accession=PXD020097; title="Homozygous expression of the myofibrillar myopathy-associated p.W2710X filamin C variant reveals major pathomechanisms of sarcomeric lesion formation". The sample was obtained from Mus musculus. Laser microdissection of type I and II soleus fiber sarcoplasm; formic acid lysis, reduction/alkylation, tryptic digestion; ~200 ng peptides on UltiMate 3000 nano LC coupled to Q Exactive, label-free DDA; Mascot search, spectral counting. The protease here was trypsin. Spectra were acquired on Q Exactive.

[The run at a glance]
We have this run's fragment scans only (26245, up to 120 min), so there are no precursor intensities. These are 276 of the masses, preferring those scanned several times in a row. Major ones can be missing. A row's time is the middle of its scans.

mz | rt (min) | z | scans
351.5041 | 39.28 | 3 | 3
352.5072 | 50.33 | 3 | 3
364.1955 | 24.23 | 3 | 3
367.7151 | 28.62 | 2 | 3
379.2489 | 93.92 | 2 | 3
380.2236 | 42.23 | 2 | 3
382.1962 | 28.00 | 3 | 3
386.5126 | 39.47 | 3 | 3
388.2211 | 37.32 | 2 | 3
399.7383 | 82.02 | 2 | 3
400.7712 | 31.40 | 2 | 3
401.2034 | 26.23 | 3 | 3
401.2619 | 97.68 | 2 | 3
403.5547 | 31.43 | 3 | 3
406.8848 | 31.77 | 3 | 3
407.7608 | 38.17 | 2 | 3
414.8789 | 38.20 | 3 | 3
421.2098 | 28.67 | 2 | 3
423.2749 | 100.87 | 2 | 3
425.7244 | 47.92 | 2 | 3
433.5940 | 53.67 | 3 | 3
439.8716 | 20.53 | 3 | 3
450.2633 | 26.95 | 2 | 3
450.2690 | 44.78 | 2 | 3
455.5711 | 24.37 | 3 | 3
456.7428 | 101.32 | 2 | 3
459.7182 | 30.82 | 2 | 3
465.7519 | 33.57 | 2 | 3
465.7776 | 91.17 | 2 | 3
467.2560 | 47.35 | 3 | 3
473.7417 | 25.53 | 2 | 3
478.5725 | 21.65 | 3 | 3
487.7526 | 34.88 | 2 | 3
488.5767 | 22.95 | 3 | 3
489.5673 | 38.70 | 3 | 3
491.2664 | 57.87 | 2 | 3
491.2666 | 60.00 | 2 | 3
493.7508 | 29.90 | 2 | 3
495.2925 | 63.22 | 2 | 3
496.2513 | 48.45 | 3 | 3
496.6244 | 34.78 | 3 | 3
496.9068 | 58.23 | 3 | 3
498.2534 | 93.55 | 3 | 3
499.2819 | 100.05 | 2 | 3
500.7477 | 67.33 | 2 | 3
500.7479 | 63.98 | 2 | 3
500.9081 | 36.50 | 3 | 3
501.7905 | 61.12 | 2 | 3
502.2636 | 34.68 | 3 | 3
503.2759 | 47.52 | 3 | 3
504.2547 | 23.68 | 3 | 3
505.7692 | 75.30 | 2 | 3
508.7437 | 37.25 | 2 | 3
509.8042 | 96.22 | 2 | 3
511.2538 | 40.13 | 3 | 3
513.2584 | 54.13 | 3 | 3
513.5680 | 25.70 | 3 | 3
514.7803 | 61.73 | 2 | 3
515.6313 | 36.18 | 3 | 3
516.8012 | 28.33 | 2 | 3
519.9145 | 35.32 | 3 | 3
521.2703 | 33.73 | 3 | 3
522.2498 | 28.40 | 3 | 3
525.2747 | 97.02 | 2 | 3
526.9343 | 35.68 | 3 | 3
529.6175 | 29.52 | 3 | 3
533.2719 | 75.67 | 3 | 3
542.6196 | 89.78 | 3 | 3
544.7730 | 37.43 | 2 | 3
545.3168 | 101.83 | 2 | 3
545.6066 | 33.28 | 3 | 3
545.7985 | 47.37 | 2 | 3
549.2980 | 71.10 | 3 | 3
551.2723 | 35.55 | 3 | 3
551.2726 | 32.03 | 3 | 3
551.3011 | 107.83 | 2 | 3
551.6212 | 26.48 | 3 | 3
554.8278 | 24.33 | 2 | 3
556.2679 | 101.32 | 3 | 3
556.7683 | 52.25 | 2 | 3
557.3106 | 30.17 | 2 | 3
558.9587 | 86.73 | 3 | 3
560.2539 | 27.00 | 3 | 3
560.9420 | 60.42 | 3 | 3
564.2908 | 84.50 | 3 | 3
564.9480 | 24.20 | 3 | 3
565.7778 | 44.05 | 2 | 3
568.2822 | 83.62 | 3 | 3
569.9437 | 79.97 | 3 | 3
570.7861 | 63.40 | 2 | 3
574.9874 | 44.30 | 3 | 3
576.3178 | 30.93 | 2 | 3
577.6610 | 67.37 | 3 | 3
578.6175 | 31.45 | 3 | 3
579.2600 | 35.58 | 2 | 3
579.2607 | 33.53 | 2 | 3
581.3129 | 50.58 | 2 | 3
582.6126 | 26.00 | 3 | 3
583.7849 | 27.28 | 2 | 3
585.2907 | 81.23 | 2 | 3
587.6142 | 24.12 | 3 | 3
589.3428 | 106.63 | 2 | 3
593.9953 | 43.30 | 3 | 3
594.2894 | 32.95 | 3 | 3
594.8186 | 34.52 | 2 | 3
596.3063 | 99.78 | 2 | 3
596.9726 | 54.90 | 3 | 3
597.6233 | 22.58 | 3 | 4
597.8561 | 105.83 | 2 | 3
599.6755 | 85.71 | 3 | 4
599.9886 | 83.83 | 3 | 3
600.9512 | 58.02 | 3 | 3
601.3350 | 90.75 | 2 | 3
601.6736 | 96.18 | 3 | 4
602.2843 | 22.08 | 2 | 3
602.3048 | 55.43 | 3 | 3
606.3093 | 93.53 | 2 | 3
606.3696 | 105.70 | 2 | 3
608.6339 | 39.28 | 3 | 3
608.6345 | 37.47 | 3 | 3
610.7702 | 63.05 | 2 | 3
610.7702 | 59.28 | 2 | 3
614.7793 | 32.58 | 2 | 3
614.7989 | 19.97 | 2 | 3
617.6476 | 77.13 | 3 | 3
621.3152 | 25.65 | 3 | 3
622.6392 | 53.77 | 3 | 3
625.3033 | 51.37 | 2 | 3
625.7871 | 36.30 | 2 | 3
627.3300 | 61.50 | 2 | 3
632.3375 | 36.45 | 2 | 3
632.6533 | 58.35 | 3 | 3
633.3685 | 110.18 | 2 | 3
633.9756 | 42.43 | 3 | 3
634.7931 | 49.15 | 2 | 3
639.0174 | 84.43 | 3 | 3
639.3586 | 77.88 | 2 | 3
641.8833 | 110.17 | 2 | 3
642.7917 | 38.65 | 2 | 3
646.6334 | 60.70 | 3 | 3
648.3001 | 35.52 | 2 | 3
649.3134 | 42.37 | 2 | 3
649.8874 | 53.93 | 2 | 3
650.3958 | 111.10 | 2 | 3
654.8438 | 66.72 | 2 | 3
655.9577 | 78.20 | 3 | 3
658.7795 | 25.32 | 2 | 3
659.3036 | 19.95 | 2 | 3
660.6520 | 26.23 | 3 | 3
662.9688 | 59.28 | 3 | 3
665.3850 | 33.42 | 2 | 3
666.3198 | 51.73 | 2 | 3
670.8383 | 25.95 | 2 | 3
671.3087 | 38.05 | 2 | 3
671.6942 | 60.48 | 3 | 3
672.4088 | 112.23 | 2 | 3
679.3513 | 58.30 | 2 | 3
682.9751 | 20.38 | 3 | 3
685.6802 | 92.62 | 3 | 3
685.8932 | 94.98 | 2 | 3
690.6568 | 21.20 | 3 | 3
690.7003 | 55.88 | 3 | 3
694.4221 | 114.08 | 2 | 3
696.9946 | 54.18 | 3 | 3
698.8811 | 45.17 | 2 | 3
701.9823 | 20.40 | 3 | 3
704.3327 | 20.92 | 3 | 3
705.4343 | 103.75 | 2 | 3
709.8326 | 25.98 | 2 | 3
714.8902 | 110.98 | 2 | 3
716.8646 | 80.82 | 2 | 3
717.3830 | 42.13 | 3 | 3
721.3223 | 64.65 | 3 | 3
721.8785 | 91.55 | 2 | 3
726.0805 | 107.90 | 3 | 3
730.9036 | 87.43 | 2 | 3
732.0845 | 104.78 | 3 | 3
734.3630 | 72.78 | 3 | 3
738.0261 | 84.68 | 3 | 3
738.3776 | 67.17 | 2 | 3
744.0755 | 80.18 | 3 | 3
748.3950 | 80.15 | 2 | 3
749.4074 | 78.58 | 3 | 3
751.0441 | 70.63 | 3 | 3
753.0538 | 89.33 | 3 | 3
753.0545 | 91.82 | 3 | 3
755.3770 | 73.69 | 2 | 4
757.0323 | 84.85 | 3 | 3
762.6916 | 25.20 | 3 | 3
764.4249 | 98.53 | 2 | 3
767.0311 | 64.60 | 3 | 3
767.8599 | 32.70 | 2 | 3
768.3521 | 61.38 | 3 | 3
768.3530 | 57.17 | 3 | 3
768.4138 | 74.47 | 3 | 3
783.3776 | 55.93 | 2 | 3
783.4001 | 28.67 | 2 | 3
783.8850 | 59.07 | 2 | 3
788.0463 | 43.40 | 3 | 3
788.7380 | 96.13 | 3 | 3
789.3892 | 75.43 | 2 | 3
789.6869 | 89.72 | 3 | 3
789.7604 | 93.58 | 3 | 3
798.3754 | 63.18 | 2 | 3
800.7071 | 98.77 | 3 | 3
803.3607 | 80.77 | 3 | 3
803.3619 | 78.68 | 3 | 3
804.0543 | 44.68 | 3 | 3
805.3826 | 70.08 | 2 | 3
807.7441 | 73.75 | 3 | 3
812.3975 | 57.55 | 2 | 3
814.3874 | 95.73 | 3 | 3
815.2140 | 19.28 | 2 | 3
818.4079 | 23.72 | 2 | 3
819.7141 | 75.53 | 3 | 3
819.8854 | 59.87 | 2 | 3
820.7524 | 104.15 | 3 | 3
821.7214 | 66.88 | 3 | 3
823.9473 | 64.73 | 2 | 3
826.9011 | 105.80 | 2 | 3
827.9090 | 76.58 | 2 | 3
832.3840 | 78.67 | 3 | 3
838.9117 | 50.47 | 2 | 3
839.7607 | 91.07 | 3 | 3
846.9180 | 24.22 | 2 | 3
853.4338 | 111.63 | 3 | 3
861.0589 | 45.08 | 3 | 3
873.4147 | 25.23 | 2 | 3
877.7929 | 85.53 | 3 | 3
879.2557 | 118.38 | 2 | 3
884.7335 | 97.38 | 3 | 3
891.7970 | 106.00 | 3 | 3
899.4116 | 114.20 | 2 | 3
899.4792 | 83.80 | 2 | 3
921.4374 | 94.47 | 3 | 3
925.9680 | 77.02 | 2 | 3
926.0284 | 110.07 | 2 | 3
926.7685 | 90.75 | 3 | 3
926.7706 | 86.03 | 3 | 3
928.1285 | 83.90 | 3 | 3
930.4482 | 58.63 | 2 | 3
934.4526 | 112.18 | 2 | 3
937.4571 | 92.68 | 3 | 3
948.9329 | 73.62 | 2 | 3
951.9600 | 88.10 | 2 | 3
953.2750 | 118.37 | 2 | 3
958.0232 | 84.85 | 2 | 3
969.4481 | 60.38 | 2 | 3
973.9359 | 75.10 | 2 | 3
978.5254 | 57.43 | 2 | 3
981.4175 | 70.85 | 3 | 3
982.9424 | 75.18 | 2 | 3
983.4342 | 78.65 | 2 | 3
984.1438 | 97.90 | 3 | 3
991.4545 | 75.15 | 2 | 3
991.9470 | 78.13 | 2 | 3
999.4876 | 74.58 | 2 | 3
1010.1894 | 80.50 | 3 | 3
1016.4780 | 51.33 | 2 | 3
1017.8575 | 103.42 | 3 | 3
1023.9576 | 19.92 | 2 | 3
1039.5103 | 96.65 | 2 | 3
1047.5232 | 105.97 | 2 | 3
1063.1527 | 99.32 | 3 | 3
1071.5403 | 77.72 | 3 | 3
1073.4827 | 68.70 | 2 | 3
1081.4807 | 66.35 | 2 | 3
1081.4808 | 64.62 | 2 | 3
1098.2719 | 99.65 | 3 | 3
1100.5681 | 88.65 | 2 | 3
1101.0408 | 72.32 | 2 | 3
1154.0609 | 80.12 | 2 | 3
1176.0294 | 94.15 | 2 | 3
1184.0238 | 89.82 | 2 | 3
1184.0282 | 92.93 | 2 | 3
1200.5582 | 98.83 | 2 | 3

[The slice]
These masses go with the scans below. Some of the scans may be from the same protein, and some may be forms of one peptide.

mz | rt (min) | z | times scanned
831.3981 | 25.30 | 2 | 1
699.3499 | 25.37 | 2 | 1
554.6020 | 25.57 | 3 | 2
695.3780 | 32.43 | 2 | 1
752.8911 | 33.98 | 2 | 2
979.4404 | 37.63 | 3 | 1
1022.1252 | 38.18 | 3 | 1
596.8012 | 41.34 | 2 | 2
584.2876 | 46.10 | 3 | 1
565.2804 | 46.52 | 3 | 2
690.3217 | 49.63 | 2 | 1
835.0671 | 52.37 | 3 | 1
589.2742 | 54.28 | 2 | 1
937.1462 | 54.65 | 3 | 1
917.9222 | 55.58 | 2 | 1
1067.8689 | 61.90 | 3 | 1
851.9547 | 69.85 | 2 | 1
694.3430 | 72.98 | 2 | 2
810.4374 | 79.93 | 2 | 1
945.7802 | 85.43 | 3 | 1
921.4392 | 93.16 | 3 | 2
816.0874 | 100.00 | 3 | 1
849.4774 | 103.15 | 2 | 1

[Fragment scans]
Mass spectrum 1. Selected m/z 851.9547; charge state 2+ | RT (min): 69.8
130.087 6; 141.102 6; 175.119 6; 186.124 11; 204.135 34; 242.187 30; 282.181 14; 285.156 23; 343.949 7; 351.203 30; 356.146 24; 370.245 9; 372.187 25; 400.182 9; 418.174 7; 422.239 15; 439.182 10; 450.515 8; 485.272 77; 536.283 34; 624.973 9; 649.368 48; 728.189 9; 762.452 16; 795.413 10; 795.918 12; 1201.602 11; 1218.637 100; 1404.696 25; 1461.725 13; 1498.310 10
Fragment assignments: no assignments
Ranking: no confident match

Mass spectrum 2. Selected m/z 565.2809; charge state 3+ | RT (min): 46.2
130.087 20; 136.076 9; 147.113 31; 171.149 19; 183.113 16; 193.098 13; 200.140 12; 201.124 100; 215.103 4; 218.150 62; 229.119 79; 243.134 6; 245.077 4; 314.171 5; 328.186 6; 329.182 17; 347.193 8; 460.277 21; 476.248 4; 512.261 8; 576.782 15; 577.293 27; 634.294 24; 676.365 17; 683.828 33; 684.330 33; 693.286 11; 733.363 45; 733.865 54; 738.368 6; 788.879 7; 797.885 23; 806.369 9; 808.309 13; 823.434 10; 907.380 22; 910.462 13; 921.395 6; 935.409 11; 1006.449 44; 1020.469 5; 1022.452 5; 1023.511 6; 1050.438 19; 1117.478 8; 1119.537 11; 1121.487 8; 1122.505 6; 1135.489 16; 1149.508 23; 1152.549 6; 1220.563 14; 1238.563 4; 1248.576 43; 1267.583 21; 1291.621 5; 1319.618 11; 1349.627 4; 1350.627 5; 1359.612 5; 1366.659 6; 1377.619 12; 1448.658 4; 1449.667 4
Fragment assignments: y1-NH3 = 130.087, Imm-Y = 136.076, y1 = 147.113, y2-H2O = 200.140, a2 = 201.124, internal VD = 215.103, y2 = 218.150, b2 = 229.119, internal IE = 243.134, internal DE = 245.077, internal VVD = 314.171, b3 = 328.186, y3-H2O = 329.182, y3 = 347.193, y4 = 460.277, y8++ = 512.261, y9++ = 576.782, y10++ = 634.294, y11++ = 683.828, y11++ iso1 = 684.330, y12++ = 733.363, y12++ iso1 = 733.865, y6 = 738.368, y13-H2O++ = 788.879, y13++ = 797.885, y8 = 1023.511, b9 = 1119.537, y9 = 1152.549, y10 = 1267.583, y11-NH3 = 1349.627, y11-NH3 iso1 = 1350.627, y11 = 1366.659
Ranking:
1. VEVVDEERYDIEAK | confident, 99%
Looks chimeric with: GYSFVTTAER (2+), giving y4 = 476.248, y5 = 577.293, y6 = 676.365, y7 = 823.434, y8 = 910.462

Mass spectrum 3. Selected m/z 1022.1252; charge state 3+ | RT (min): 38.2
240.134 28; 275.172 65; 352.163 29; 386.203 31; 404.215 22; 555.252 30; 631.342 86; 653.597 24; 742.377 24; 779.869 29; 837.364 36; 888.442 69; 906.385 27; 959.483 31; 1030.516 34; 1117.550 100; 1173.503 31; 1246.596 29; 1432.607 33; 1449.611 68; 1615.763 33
Fragment assignments: y2 = 275.172, y3-H2O = 386.203, y3 = 404.215, y6 = 631.342, y7-NH3 = 742.377, y15++ = 779.869, y8 = 888.442, y9 = 959.483, y10 = 1030.516, y11 = 1117.550, y12 = 1246.596, b13-NH3 = 1432.607, b13 = 1449.611, y16 = 1615.763
Ranking:
1. ETPWHGQGQDQGQGPSQESAAEQGAVEKQ | fairly confident, 90%

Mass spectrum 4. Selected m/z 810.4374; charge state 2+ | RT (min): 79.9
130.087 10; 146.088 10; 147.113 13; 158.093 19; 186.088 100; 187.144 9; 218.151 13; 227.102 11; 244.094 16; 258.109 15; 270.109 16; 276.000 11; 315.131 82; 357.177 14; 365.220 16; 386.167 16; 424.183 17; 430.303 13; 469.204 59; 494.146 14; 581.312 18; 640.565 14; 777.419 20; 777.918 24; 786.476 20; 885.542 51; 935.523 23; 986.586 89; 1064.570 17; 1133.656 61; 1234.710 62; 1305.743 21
Fragment assignments: y1-NH3 = 130.087, y1 = 147.113, a2 = 158.093, b2 = 186.088, y2 = 218.151, internal GEA = 258.109, b3 = 315.131, internal QLD = 357.177, b4 = 386.167, y4 = 430.303, b5-H2O = 469.204, y7 = 786.476, y8 = 885.542, y9 = 986.586, y10 = 1133.656, y11 = 1234.710, y12 = 1305.743
Ranking:
1. [+57.0215]-AGEATFTVQLDVLAK | leaning, 70%
2. none of these | doubtful, 30%

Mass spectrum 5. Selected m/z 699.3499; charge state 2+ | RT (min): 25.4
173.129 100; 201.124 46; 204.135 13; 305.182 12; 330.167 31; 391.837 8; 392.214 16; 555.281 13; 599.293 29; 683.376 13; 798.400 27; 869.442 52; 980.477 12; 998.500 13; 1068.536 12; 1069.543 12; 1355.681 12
Fragment assignments: no assignments
Ranking: unassigned

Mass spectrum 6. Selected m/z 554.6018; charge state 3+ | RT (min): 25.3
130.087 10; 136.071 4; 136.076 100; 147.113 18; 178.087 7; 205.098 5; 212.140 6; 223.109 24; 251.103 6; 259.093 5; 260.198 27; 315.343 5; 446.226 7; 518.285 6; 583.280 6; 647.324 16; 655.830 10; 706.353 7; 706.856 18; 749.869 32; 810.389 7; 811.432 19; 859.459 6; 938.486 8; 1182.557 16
Fragment assignments: y1-NH3 = 130.087, Imm-Y = 136.076, y1 = 147.113, a2 = 223.109, b2 = 251.103, internal EE = 259.093, y2 = 260.198, internal STKE = 446.226, y4 = 518.285, y5 = 647.324, y10++ = 655.830, y11++ = 706.353, y12++ = 749.869, y6 = 810.389, y7 = 938.486, y9 = 1182.557
Ranking:
1. YSTKEDKYEEEIK | confident, 99%

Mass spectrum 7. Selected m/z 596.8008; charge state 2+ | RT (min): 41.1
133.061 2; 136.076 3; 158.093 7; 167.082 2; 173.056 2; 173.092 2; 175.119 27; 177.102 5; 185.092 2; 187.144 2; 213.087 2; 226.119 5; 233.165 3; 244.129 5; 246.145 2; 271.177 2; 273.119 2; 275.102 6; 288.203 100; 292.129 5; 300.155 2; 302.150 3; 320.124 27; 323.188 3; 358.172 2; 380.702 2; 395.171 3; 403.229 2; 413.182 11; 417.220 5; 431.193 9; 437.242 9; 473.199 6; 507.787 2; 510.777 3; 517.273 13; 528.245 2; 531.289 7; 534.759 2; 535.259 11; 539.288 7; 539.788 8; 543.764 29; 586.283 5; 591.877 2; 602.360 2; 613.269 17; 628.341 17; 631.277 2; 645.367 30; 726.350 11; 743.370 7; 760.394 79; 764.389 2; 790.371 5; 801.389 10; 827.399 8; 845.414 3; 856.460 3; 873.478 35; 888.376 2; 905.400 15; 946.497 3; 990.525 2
Fragment assignments: y1-NH3 = 158.093, b2 = 173.056, y1 = 175.119, internal DK = 244.129, y2-NH3 = 271.177, y2 = 288.203, a3 = 292.129, b3 = 320.124, y5++ = 323.188, internal DKN = 358.172, y6++ = 380.702, y3 = 403.229, y7++ = 437.242, internal DKND = 473.199, y8++ = 510.777, y4 = 517.273, y9++ = 539.288, y9++ iso1 = 539.788, y5-NH3 = 628.341, y5 = 645.367, y6-NH3 = 743.370, y6 = 760.394, b7 = 790.371, y7-NH3 = 856.460, y7 = 873.478, b8-NH3 = 888.376, b8 = 905.400
Ranking:
1. DGFIDKNDLR | confident, 99%

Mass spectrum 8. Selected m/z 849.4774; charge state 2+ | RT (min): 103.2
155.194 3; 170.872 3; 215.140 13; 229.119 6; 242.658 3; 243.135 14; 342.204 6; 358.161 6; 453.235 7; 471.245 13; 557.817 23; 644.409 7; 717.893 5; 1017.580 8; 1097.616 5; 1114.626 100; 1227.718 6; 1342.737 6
Fragment assignments: a2 = 215.140, internal ID = 229.119, b2 = 243.135, internal LID = 342.204, b4-H2O = 453.235, b4 = 471.245, y10++ = 557.817, y6 = 644.409, y9 = 1017.580, y10 = 1114.626, y11 = 1227.718, y12 = 1342.737
Ranking:
1. ELIDLPPFEIVTGVR | fairly confident, 90%

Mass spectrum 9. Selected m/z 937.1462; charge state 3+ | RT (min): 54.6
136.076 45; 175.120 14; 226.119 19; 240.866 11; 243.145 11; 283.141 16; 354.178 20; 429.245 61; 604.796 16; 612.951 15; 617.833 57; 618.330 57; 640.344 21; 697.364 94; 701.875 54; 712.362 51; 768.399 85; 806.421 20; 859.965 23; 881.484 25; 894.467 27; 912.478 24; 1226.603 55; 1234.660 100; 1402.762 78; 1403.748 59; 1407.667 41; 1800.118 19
Fragment assignments: Imm-Y = 136.076, internal PQ = 226.119, internal PGQ = 283.141, internal PQQ = 354.178, y4 = 429.245, y12++ = 617.833, y12++ iso1 = 618.330, y6 = 640.344, y7 = 697.364, y14++ = 701.875, b7 = 712.362, y8 = 768.399, y9 = 881.484, b9-H2O = 894.467, b9 = 912.478, b13-H2O = 1226.603, y12 = 1234.660, b14 = 1407.667
Ranking:
1. STVSSHITVSSSAYPAPQQLAGPNPGQK | fairly confident, 90%

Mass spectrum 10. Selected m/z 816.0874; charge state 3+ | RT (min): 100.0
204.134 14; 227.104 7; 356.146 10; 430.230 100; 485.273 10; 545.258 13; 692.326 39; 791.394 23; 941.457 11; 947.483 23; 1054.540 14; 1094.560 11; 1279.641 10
Fragment assignments: y2 = 204.134, internal PE = 227.104, internal PEE = 356.146, y4 = 430.230, b5 = 485.273, y5 = 545.258, y6 = 692.326, y7 = 791.394, b9 = 941.457, y8 = 947.483, b10 = 1054.540, y9 = 1094.560, y11 = 1279.641
Ranking:
1. LKGADPEETILNAFK[+27.9949]VFDPEGK | fairly confident, 90%

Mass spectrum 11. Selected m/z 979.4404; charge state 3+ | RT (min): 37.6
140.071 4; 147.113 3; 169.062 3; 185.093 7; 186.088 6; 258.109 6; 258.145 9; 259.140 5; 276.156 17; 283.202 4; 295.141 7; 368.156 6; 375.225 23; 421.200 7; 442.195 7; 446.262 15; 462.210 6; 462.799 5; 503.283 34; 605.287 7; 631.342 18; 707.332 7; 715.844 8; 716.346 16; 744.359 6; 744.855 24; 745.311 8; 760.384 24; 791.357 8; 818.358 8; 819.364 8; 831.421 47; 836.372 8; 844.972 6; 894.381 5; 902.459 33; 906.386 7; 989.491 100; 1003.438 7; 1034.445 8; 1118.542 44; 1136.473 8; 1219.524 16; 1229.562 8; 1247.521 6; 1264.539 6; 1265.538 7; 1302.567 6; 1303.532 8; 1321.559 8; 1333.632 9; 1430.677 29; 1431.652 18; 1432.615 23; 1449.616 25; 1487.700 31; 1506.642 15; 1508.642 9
Against scan 3, the neutral mass is about 128.05 Da lighter. Recurring here: scan 3's b13. Moved by the same mass: scan 3's y2 to 147.113 (y1 here), y3 to 276.156 (y2 here), y6 to 503.283 (y5 here), y8 to 760.384 (y7 here), y9 to 831.421 (y8 here).
Fragment assignments: y1 = 147.113, internal PS = 185.093, internal GQ = 186.088, internal QE = 258.109, y2-H2O = 258.145, y2 = 276.156, y3 = 375.225, internal PWH = 421.200, internal PSQE = 442.195, y4 = 446.262, y5 = 503.283, y6 = 631.342, y14-NH3++ = 707.332, y14++ = 715.844, y15++ = 744.359, b14-NH3++ = 745.311, y7 = 760.384, b7-H2O = 818.358, b7-H2O iso1 = 819.364, y8 = 831.421, b7 = 836.372, y9 = 902.459, y10 = 989.491, b9-H2O = 1003.438, y11 = 1118.542, b10 = 1136.473, y12-NH3 = 1229.562, b11-NH3 = 1247.521, b11 = 1264.539, b11 iso1 = 1265.538, b12 = 1321.559, y13 = 1333.632, y14 = 1430.677, b13 = 1449.616, y15 = 1487.700, b14 = 1506.642
Ranking:
1. ETPWHGQGQDQGQGPSQESAAEQGAVEK | confident, 99%

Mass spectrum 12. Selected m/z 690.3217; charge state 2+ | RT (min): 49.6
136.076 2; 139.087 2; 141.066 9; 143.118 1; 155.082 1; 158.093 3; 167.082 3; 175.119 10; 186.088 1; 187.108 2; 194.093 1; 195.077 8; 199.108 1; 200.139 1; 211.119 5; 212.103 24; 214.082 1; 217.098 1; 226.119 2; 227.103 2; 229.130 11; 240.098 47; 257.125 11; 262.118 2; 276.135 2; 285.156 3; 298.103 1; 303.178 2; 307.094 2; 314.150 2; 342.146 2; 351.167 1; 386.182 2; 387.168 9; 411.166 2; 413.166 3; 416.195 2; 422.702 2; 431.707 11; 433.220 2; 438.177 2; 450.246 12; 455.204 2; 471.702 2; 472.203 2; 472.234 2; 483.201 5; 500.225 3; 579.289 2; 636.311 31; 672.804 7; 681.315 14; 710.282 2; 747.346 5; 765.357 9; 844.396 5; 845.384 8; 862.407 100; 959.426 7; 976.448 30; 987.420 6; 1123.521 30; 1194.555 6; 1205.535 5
Fragment assignments: a1 = 158.093, y1 = 175.119, b1 = 186.088, internal PE-CO = 199.108, internal NP = 212.103, internal PE = 227.103, a2 = 229.130, b2-NH3 = 240.098, b2 = 257.125, internal FN = 262.118, internal FQ = 276.135, y2 = 303.178, b3-H2O = 386.182, b3-NH3 = 387.168, internal PEGE = 413.166, y7-H2O++ = 422.702, y7++ = 431.707, y3-NH3 = 433.220, y3 = 450.246, b4-H2O = 500.225, y4 = 579.289, y5 = 636.311, prec-H2O++ = 681.315, y6-H2O = 747.346, y6 = 765.357, y7-H2O = 844.396, y7-NH3 = 845.384, y7 = 862.407, y8-NH3 = 959.426, y8 = 976.448, y9 = 1123.521, y10 = 1194.555
Ranking:
1. [+57.0215]-QAFNPEGEFQR | fairly confident, 85%
2. none of these | doubtful, 15%

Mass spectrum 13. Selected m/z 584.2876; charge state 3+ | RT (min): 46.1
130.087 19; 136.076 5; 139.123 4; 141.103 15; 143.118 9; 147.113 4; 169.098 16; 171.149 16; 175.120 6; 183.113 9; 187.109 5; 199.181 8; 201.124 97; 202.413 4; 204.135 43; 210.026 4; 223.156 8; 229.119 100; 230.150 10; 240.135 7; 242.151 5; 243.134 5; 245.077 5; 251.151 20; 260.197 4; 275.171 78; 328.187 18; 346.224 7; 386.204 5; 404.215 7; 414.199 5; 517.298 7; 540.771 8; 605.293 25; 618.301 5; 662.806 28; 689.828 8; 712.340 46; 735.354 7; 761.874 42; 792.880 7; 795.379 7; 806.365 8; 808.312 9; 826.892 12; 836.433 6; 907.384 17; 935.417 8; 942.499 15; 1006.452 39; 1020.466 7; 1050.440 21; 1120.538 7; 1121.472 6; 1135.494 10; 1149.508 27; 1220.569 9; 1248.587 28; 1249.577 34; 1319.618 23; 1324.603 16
Compared with scan 2, the neutral mass is about 57.02 Da heavier. Recurring here: that scan's b2 and b3. Shifted by that mass, divided by the ion's charge: that scan's y1 to 204.135, y2 to 275.171, y3 to 404.215, y4 to 517.298, y8++ to 540.771.
Fragment assignments: Imm-Y = 136.076, y1-NH3 = 187.109, a2 = 201.124, y1 = 204.135, b2 = 229.119, internal IE = 243.134, internal DE = 245.077, y2 = 275.171, b3 = 328.187, y3-H2O = 386.204, y3 = 404.215, y4 = 517.298, y8++ = 540.771, y9++ = 605.293, y10++ = 662.806, y11++ = 712.340, y12++ = 761.874, y10 = 1324.603
Ranking:
1. VEVVDEERYDIEAK[+57.0215] | leaning, 70%
2. none of these | doubtful, 30%

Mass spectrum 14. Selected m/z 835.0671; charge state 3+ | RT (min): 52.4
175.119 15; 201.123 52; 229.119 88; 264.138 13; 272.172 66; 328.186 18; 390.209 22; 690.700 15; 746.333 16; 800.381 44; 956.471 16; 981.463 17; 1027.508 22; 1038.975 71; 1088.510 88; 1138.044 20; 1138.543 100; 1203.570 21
Against scan 2, this peptide measures about 809.36 Da heavier. Shared peaks include scan 2's b2 and b3. Shifted by that mass, divided by the ion's charge: that scan's y2 to 1027.508 (y8 here), y9++ to 981.463 (y15++ here), y10++ to 1038.975 (y16++ here), y11++ to 1088.510 (y17++ here), y12++ to 1138.044 (y18++ here).
Fragment assignments: y1 = 175.119, a2 = 201.123, b2 = 229.119, y4++ = 264.138, b3 = 328.186, y3 = 390.209, b8 = 956.471, y15++ = 981.463, y8 = 1027.508, y16++ = 1038.975, y17++ = 1088.510, y18++ = 1138.044, y9-H2O = 1138.543
Ranking:
1. VEVVDEERYDIEAK[+27.9949]C[+57.0215]LHNTR | fairly confident, 90%

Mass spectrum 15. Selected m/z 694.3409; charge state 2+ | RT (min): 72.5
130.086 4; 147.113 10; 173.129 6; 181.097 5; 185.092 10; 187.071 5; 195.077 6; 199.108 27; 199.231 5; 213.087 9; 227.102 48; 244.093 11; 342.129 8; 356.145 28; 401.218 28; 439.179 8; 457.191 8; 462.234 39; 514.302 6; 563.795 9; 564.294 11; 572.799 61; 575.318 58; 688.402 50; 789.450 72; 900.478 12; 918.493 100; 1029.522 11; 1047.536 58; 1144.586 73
Fragment assignments: y1-NH3 = 130.086, y1 = 147.113, internal DP-CO = 185.092, internal AD = 187.071, internal PE-CO = 199.108, internal DP = 213.087, internal PE = 227.102, b3 = 244.093, internal DPE = 342.129, internal PEE = 356.145, internal PEET = 457.191, y4 = 462.234, y10-H2O++ = 563.795, y10-H2O++ iso1 = 564.294, y10++ = 572.799, y5 = 575.318, y6 = 688.402, y7 = 789.450, y8-H2O = 900.478, y8 = 918.493, y9-H2O = 1029.522, y9 = 1047.536, y10 = 1144.586
Ranking:
1. GADPEETILN[-17.0265]AFK | leaning, 70%
2. none of these | doubtful, 30%

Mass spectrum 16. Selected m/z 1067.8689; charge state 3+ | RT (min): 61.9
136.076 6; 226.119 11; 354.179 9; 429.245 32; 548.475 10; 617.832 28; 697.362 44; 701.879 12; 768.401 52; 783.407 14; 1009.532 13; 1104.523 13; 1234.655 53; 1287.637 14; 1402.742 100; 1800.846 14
Relative to scan 9, the neutral mass is about 392.17 Da heavier. Recurring here: scan 9's y4, y7, y8, y12, y12++ and y14++. Shifted by that mass: scan 9's b7 to 1104.523 (b11 here).
Fragment assignments: Imm-Y = 136.076, internal PQ = 226.119, internal PQQ = 354.179, y4 = 429.245, y12++ = 617.832, y7 = 697.362, y14++ = 701.879, y8 = 768.401, y15++ = 783.407, y10 = 1009.532, b11 = 1104.523, y12 = 1234.655, y14 = 1402.742
Ranking:
1. FSASSTVSSHITVSSSAYPAPQQLAGPNPGQK | fairly confident, 90%

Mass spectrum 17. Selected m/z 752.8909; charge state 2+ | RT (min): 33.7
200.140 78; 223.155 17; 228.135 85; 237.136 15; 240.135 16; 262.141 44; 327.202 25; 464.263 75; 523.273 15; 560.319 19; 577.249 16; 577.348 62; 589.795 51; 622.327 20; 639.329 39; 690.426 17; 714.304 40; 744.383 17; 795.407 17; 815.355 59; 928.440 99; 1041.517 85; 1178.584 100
Fragment assignments: a2 = 200.140, b2 = 228.135, internal VH = 237.136, y2 = 262.141, b3 = 327.202, b4 = 464.263, b5-NH3 = 560.319, y5 = 577.249, b5 = 577.348, y10++ = 589.795, b11++ = 622.327, y11++ = 639.329, b6 = 690.426, y6 = 714.304, prec-NH3++ = 744.383, y7 = 815.355, y8 = 928.440, y9 = 1041.517, y10 = 1178.584
Ranking:
1. NLVHIITHGEEKD | confident, 99%

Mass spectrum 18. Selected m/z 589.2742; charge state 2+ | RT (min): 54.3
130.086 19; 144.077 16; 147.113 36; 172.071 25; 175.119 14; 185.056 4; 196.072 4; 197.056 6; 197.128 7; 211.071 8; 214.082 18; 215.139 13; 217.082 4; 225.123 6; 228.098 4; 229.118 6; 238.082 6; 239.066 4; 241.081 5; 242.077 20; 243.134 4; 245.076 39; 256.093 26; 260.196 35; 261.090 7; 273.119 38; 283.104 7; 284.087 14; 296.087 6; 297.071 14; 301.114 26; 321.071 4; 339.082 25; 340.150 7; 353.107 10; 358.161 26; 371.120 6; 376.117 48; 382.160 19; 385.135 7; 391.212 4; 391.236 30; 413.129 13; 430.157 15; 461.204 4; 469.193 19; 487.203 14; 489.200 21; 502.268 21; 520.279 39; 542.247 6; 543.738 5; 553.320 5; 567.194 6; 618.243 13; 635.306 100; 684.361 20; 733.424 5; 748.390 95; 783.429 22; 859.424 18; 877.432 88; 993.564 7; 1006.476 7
Fragment assignments: y1-NH3 = 130.086, a1 = 144.077, y1 = 147.113, b1 = 172.071, internal EI-CO = 215.139, internal DE-CO = 217.082, internal EI-H2O = 225.123, internal ID = 229.118, internal EI = 243.134, internal DE = 245.076, y2 = 260.196, internal EM = 261.090, a2 = 273.119, b2-H2O = 283.104, b2-NH3 = 284.087, b2 = 301.114, internal EID-H2O = 340.150, internal EID = 358.161, internal DEM = 376.117, y3 = 391.236, b3-NH3 = 413.129, b3 = 430.157, internal EEID = 487.203, internal IDEM = 489.200, y4-H2O = 502.268, y4 = 520.279, y5 = 635.306, y6 = 748.390, y7-H2O = 859.424, y7 = 877.432, y8 = 1006.476
Ranking:
1. [+57.0215]-NEEIDEMIK | fairly confident, 85%
2. none of these | doubtful, 15%

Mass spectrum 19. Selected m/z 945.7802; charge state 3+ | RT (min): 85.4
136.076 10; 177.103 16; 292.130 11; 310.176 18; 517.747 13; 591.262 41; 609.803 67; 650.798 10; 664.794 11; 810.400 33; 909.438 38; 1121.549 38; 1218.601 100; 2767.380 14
Fragment assignments: Imm-Y = 136.076, a1 = 177.103, b2 = 292.130, y2 = 310.176, b8++ = 517.747, b9++ = 591.262, y11++ = 609.803, b10++ = 664.794, y7 = 810.400, y10 = 1121.549, y11 = 1218.601
Ranking:
1. [+57.0215]-FSKEEIDQM[+15.9949]FAAFPPDVTGNLDYK | doubtful, 30%
2. none of these | leaning, 70%

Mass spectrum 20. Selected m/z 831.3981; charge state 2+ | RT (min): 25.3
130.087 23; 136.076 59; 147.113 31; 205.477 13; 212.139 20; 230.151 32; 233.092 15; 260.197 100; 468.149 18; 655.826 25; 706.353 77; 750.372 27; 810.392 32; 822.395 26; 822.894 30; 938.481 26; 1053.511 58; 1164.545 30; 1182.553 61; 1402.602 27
The same neutral mass as scan 6, at another charge and at about the same time. Shared peaks include that scan's y1, y2, y6, y7, y9, y10++ and y11++.
Fragment assignments: y1-NH3 = 130.087, Imm-Y = 136.076, y1 = 147.113, internal TK-H2O = 212.139, internal TK = 230.151, b2-H2O = 233.092, y2 = 260.197, y10++ = 655.826, y11++ = 706.353, y6 = 810.392, prec-H2O++ = 822.395, prec-NH3++ = 822.894, y7 = 938.481, y8 = 1053.511, y9-H2O = 1164.545, y9 = 1182.553, b11 = 1402.602
Ranking:
1. YSTKEDKYEEEIK | confident, 99%

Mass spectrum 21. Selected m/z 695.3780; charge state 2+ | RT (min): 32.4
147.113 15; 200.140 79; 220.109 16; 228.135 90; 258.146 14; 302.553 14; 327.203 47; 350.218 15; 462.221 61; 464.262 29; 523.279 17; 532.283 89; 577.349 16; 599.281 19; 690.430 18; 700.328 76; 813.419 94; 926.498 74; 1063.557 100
Relative to scan 17, this peptide measures about 115.03 Da lighter. Recurring here: scan 17's b2, b3, b4, b5 and b6. Moved by the same mass: that scan's y2 to 147.113 (y1 here), y5 to 462.221 (y4 here), y6 to 599.281 (y5 here), y7 to 700.328 (y6 here), y8 to 813.419 (y7 here).
Fragment assignments: y1 = 147.113, a2 = 200.140, b2 = 228.135, y2-H2O = 258.146, b3 = 327.203, internal LVH = 350.218, y4 = 462.221, b4 = 464.262, y9-H2O++ = 523.279, y9++ = 532.283, b5 = 577.349, y5 = 599.281, b6 = 690.430, y6 = 700.328, y7 = 813.419, y8 = 926.498, y9 = 1063.557
Ranking:
1. NLVHIITHGEEK | confident, 99%

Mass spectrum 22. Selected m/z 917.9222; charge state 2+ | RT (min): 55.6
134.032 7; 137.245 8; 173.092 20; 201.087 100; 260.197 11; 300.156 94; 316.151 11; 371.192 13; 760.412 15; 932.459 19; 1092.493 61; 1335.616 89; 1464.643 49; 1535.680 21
Fragment assignments: a2 = 173.092, b2 = 201.087, y2 = 260.197, b3 = 300.156, b4 = 371.192, y6 = 760.412, y8 = 932.459, y9 = 1092.493, y11 = 1335.616, y12 = 1464.643, y13 = 1535.680
Ranking:
1. AEVAESK[+27.9949]C[+57.0215]GDLEEELK | fairly confident, 85%
2. none of these | doubtful, 15%

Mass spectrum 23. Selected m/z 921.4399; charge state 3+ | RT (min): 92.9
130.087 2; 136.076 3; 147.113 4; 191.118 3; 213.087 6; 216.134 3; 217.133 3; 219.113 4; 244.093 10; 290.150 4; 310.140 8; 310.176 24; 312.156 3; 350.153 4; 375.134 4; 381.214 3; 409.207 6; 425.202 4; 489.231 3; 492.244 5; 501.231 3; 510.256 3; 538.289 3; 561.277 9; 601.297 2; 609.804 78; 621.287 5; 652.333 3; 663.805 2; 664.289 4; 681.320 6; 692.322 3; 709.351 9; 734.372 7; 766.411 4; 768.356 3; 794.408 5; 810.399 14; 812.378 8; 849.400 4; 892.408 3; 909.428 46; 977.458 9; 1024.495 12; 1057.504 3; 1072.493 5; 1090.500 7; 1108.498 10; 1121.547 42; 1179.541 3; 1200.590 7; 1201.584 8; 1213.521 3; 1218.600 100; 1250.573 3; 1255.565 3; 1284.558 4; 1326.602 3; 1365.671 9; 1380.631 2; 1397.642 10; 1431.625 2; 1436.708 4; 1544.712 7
Fragment assignments: y1-NH3 = 130.087, Imm-Y = 136.076, y1 = 147.113, internal FA-CO = 191.118, internal PD = 213.087, internal SK = 216.134, internal FA = 219.113, internal DQ = 244.093, internal FAA = 290.150, internal PPD = 310.140, y2 = 310.176, internal PDV = 312.156, internal MFA = 350.153, internal DQM = 375.134, internal PPDV = 409.207, y3 = 425.202, b8++ = 489.231, b4 = 492.244, internal PPDVT = 510.256, y4 = 538.289, y10++ = 561.277, y11++ = 609.804, b5 = 621.287, y5 = 652.333, b11++ = 663.805, y6-NH3 = 692.322, y6 = 709.351, b6 = 734.372, y7 = 810.399, b14-H2O++ = 812.378, b7 = 849.400, b8 = 977.458, y9 = 1024.495, b9 = 1108.498, y10 = 1121.547, y11-H2O = 1200.590, y11-NH3 = 1201.584, y11 = 1218.600, b10 = 1255.565, b11 = 1326.602, y12 = 1365.671, b12 = 1397.642, y13 = 1436.708, b13 = 1544.712
Ranking:
1. FSKEEIDQMFAAFPPDVTGNLDYK | confident, 99%

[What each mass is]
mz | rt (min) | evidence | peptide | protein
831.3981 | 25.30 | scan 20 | YSTKEDKYEEEIK | Tpm2
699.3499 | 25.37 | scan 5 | not assigned | -
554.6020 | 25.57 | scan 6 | YSTKEDKYEEEIK | Tpm2
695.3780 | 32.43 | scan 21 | NLVHIITHGEEK | Myl2
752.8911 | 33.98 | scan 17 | NLVHIITHGEEKD | Myl2
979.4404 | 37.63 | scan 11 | ETPWHGQGQDQGQGPSQESAAEQGAVEK | Sypl2
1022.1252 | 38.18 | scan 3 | ETPWHGQGQDQGQGPSQESAAEQGAVEKQ | Sypl2
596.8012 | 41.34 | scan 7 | DGFIDKNDLR | Myl2
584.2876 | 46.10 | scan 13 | VEVVDEERYDIEAK[+57.0215] (uncertain) | Tnni1, if the peptide is right
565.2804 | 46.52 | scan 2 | VEVVDEERYDIEAK | Tnni1
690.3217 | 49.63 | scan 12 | [+57.0215]-QAFNPEGEFQR | Myot
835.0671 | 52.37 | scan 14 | VEVVDEERYDIEAK[+27.9949]C[+57.0215]LHNTR | Tnni1
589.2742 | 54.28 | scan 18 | [+57.0215]-NEEIDEMIK | Myl2
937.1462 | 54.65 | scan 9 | STVSSHITVSSSAYPAPQQLAGPNPGQK | Myot
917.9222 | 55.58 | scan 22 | AEVAESK[+27.9949]C[+57.0215]GDLEEELK | Tpm2
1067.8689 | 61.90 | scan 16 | FSASSTVSSHITVSSSAYPAPQQLAGPNPGQK | Myot
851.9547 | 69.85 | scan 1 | not assigned | -
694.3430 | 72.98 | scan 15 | GADPEETILN[-17.0265]AFK (uncertain) | Myl2, if the peptide is right
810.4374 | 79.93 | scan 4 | [+57.0215]-AGEATFTVQLDVLAK (uncertain) | Myot, if the peptide is right
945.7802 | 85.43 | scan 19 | [+57.0215]-FSKEEIDQM[+15.9949]FAAFPPDVTGNLDYK (only a guess) | Myl2, if the peptide is right
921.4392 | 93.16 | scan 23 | FSKEEIDQMFAAFPPDVTGNLDYK | Myl2
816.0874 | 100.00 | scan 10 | LKGADPEETILNAFK[+27.9949]VFDPEGK | Myl2
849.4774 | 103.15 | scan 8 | ELIDLPPFEIVTGVR | Apobec2

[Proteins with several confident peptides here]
- Scans 2 and 14: 2 peptides of Troponin I, slow skeletal muscle (Tnni1, Q9WUZ5). These scans cover residues 73-92 of its 187 residues. Scan 13 may belong here too.
- Scans 3 and 11: 2 peptides of Synaptophysin-like protein 2 (Sypl2, O89104). These scans cover residues 236-264 of its 264 residues.
- Scans 6, 20 and 22: 2 peptides of Tropomyosin beta chain (Tpm2, P58774). These scans cover residues 183-198 and 214-226 of its 284 residues.
- Scans 7, 10, 17, 18, 21 and 23: 6 peptides of Myosin regulatory light chain 2, ventricular/cardiac muscle isoform (Myl2, P51667). These scans cover residues 41-50, 63-71, 90-111 and 130-166 of its 166 residues. Scans 15 and 19 may belong here too.
- Scans 9, 12 and 16: 3 peptides of Myotilin (Myot, Q9JIF9). These scans cover residues 52-83 and 473-483 of its 496 residues. Scan 4 may belong here too.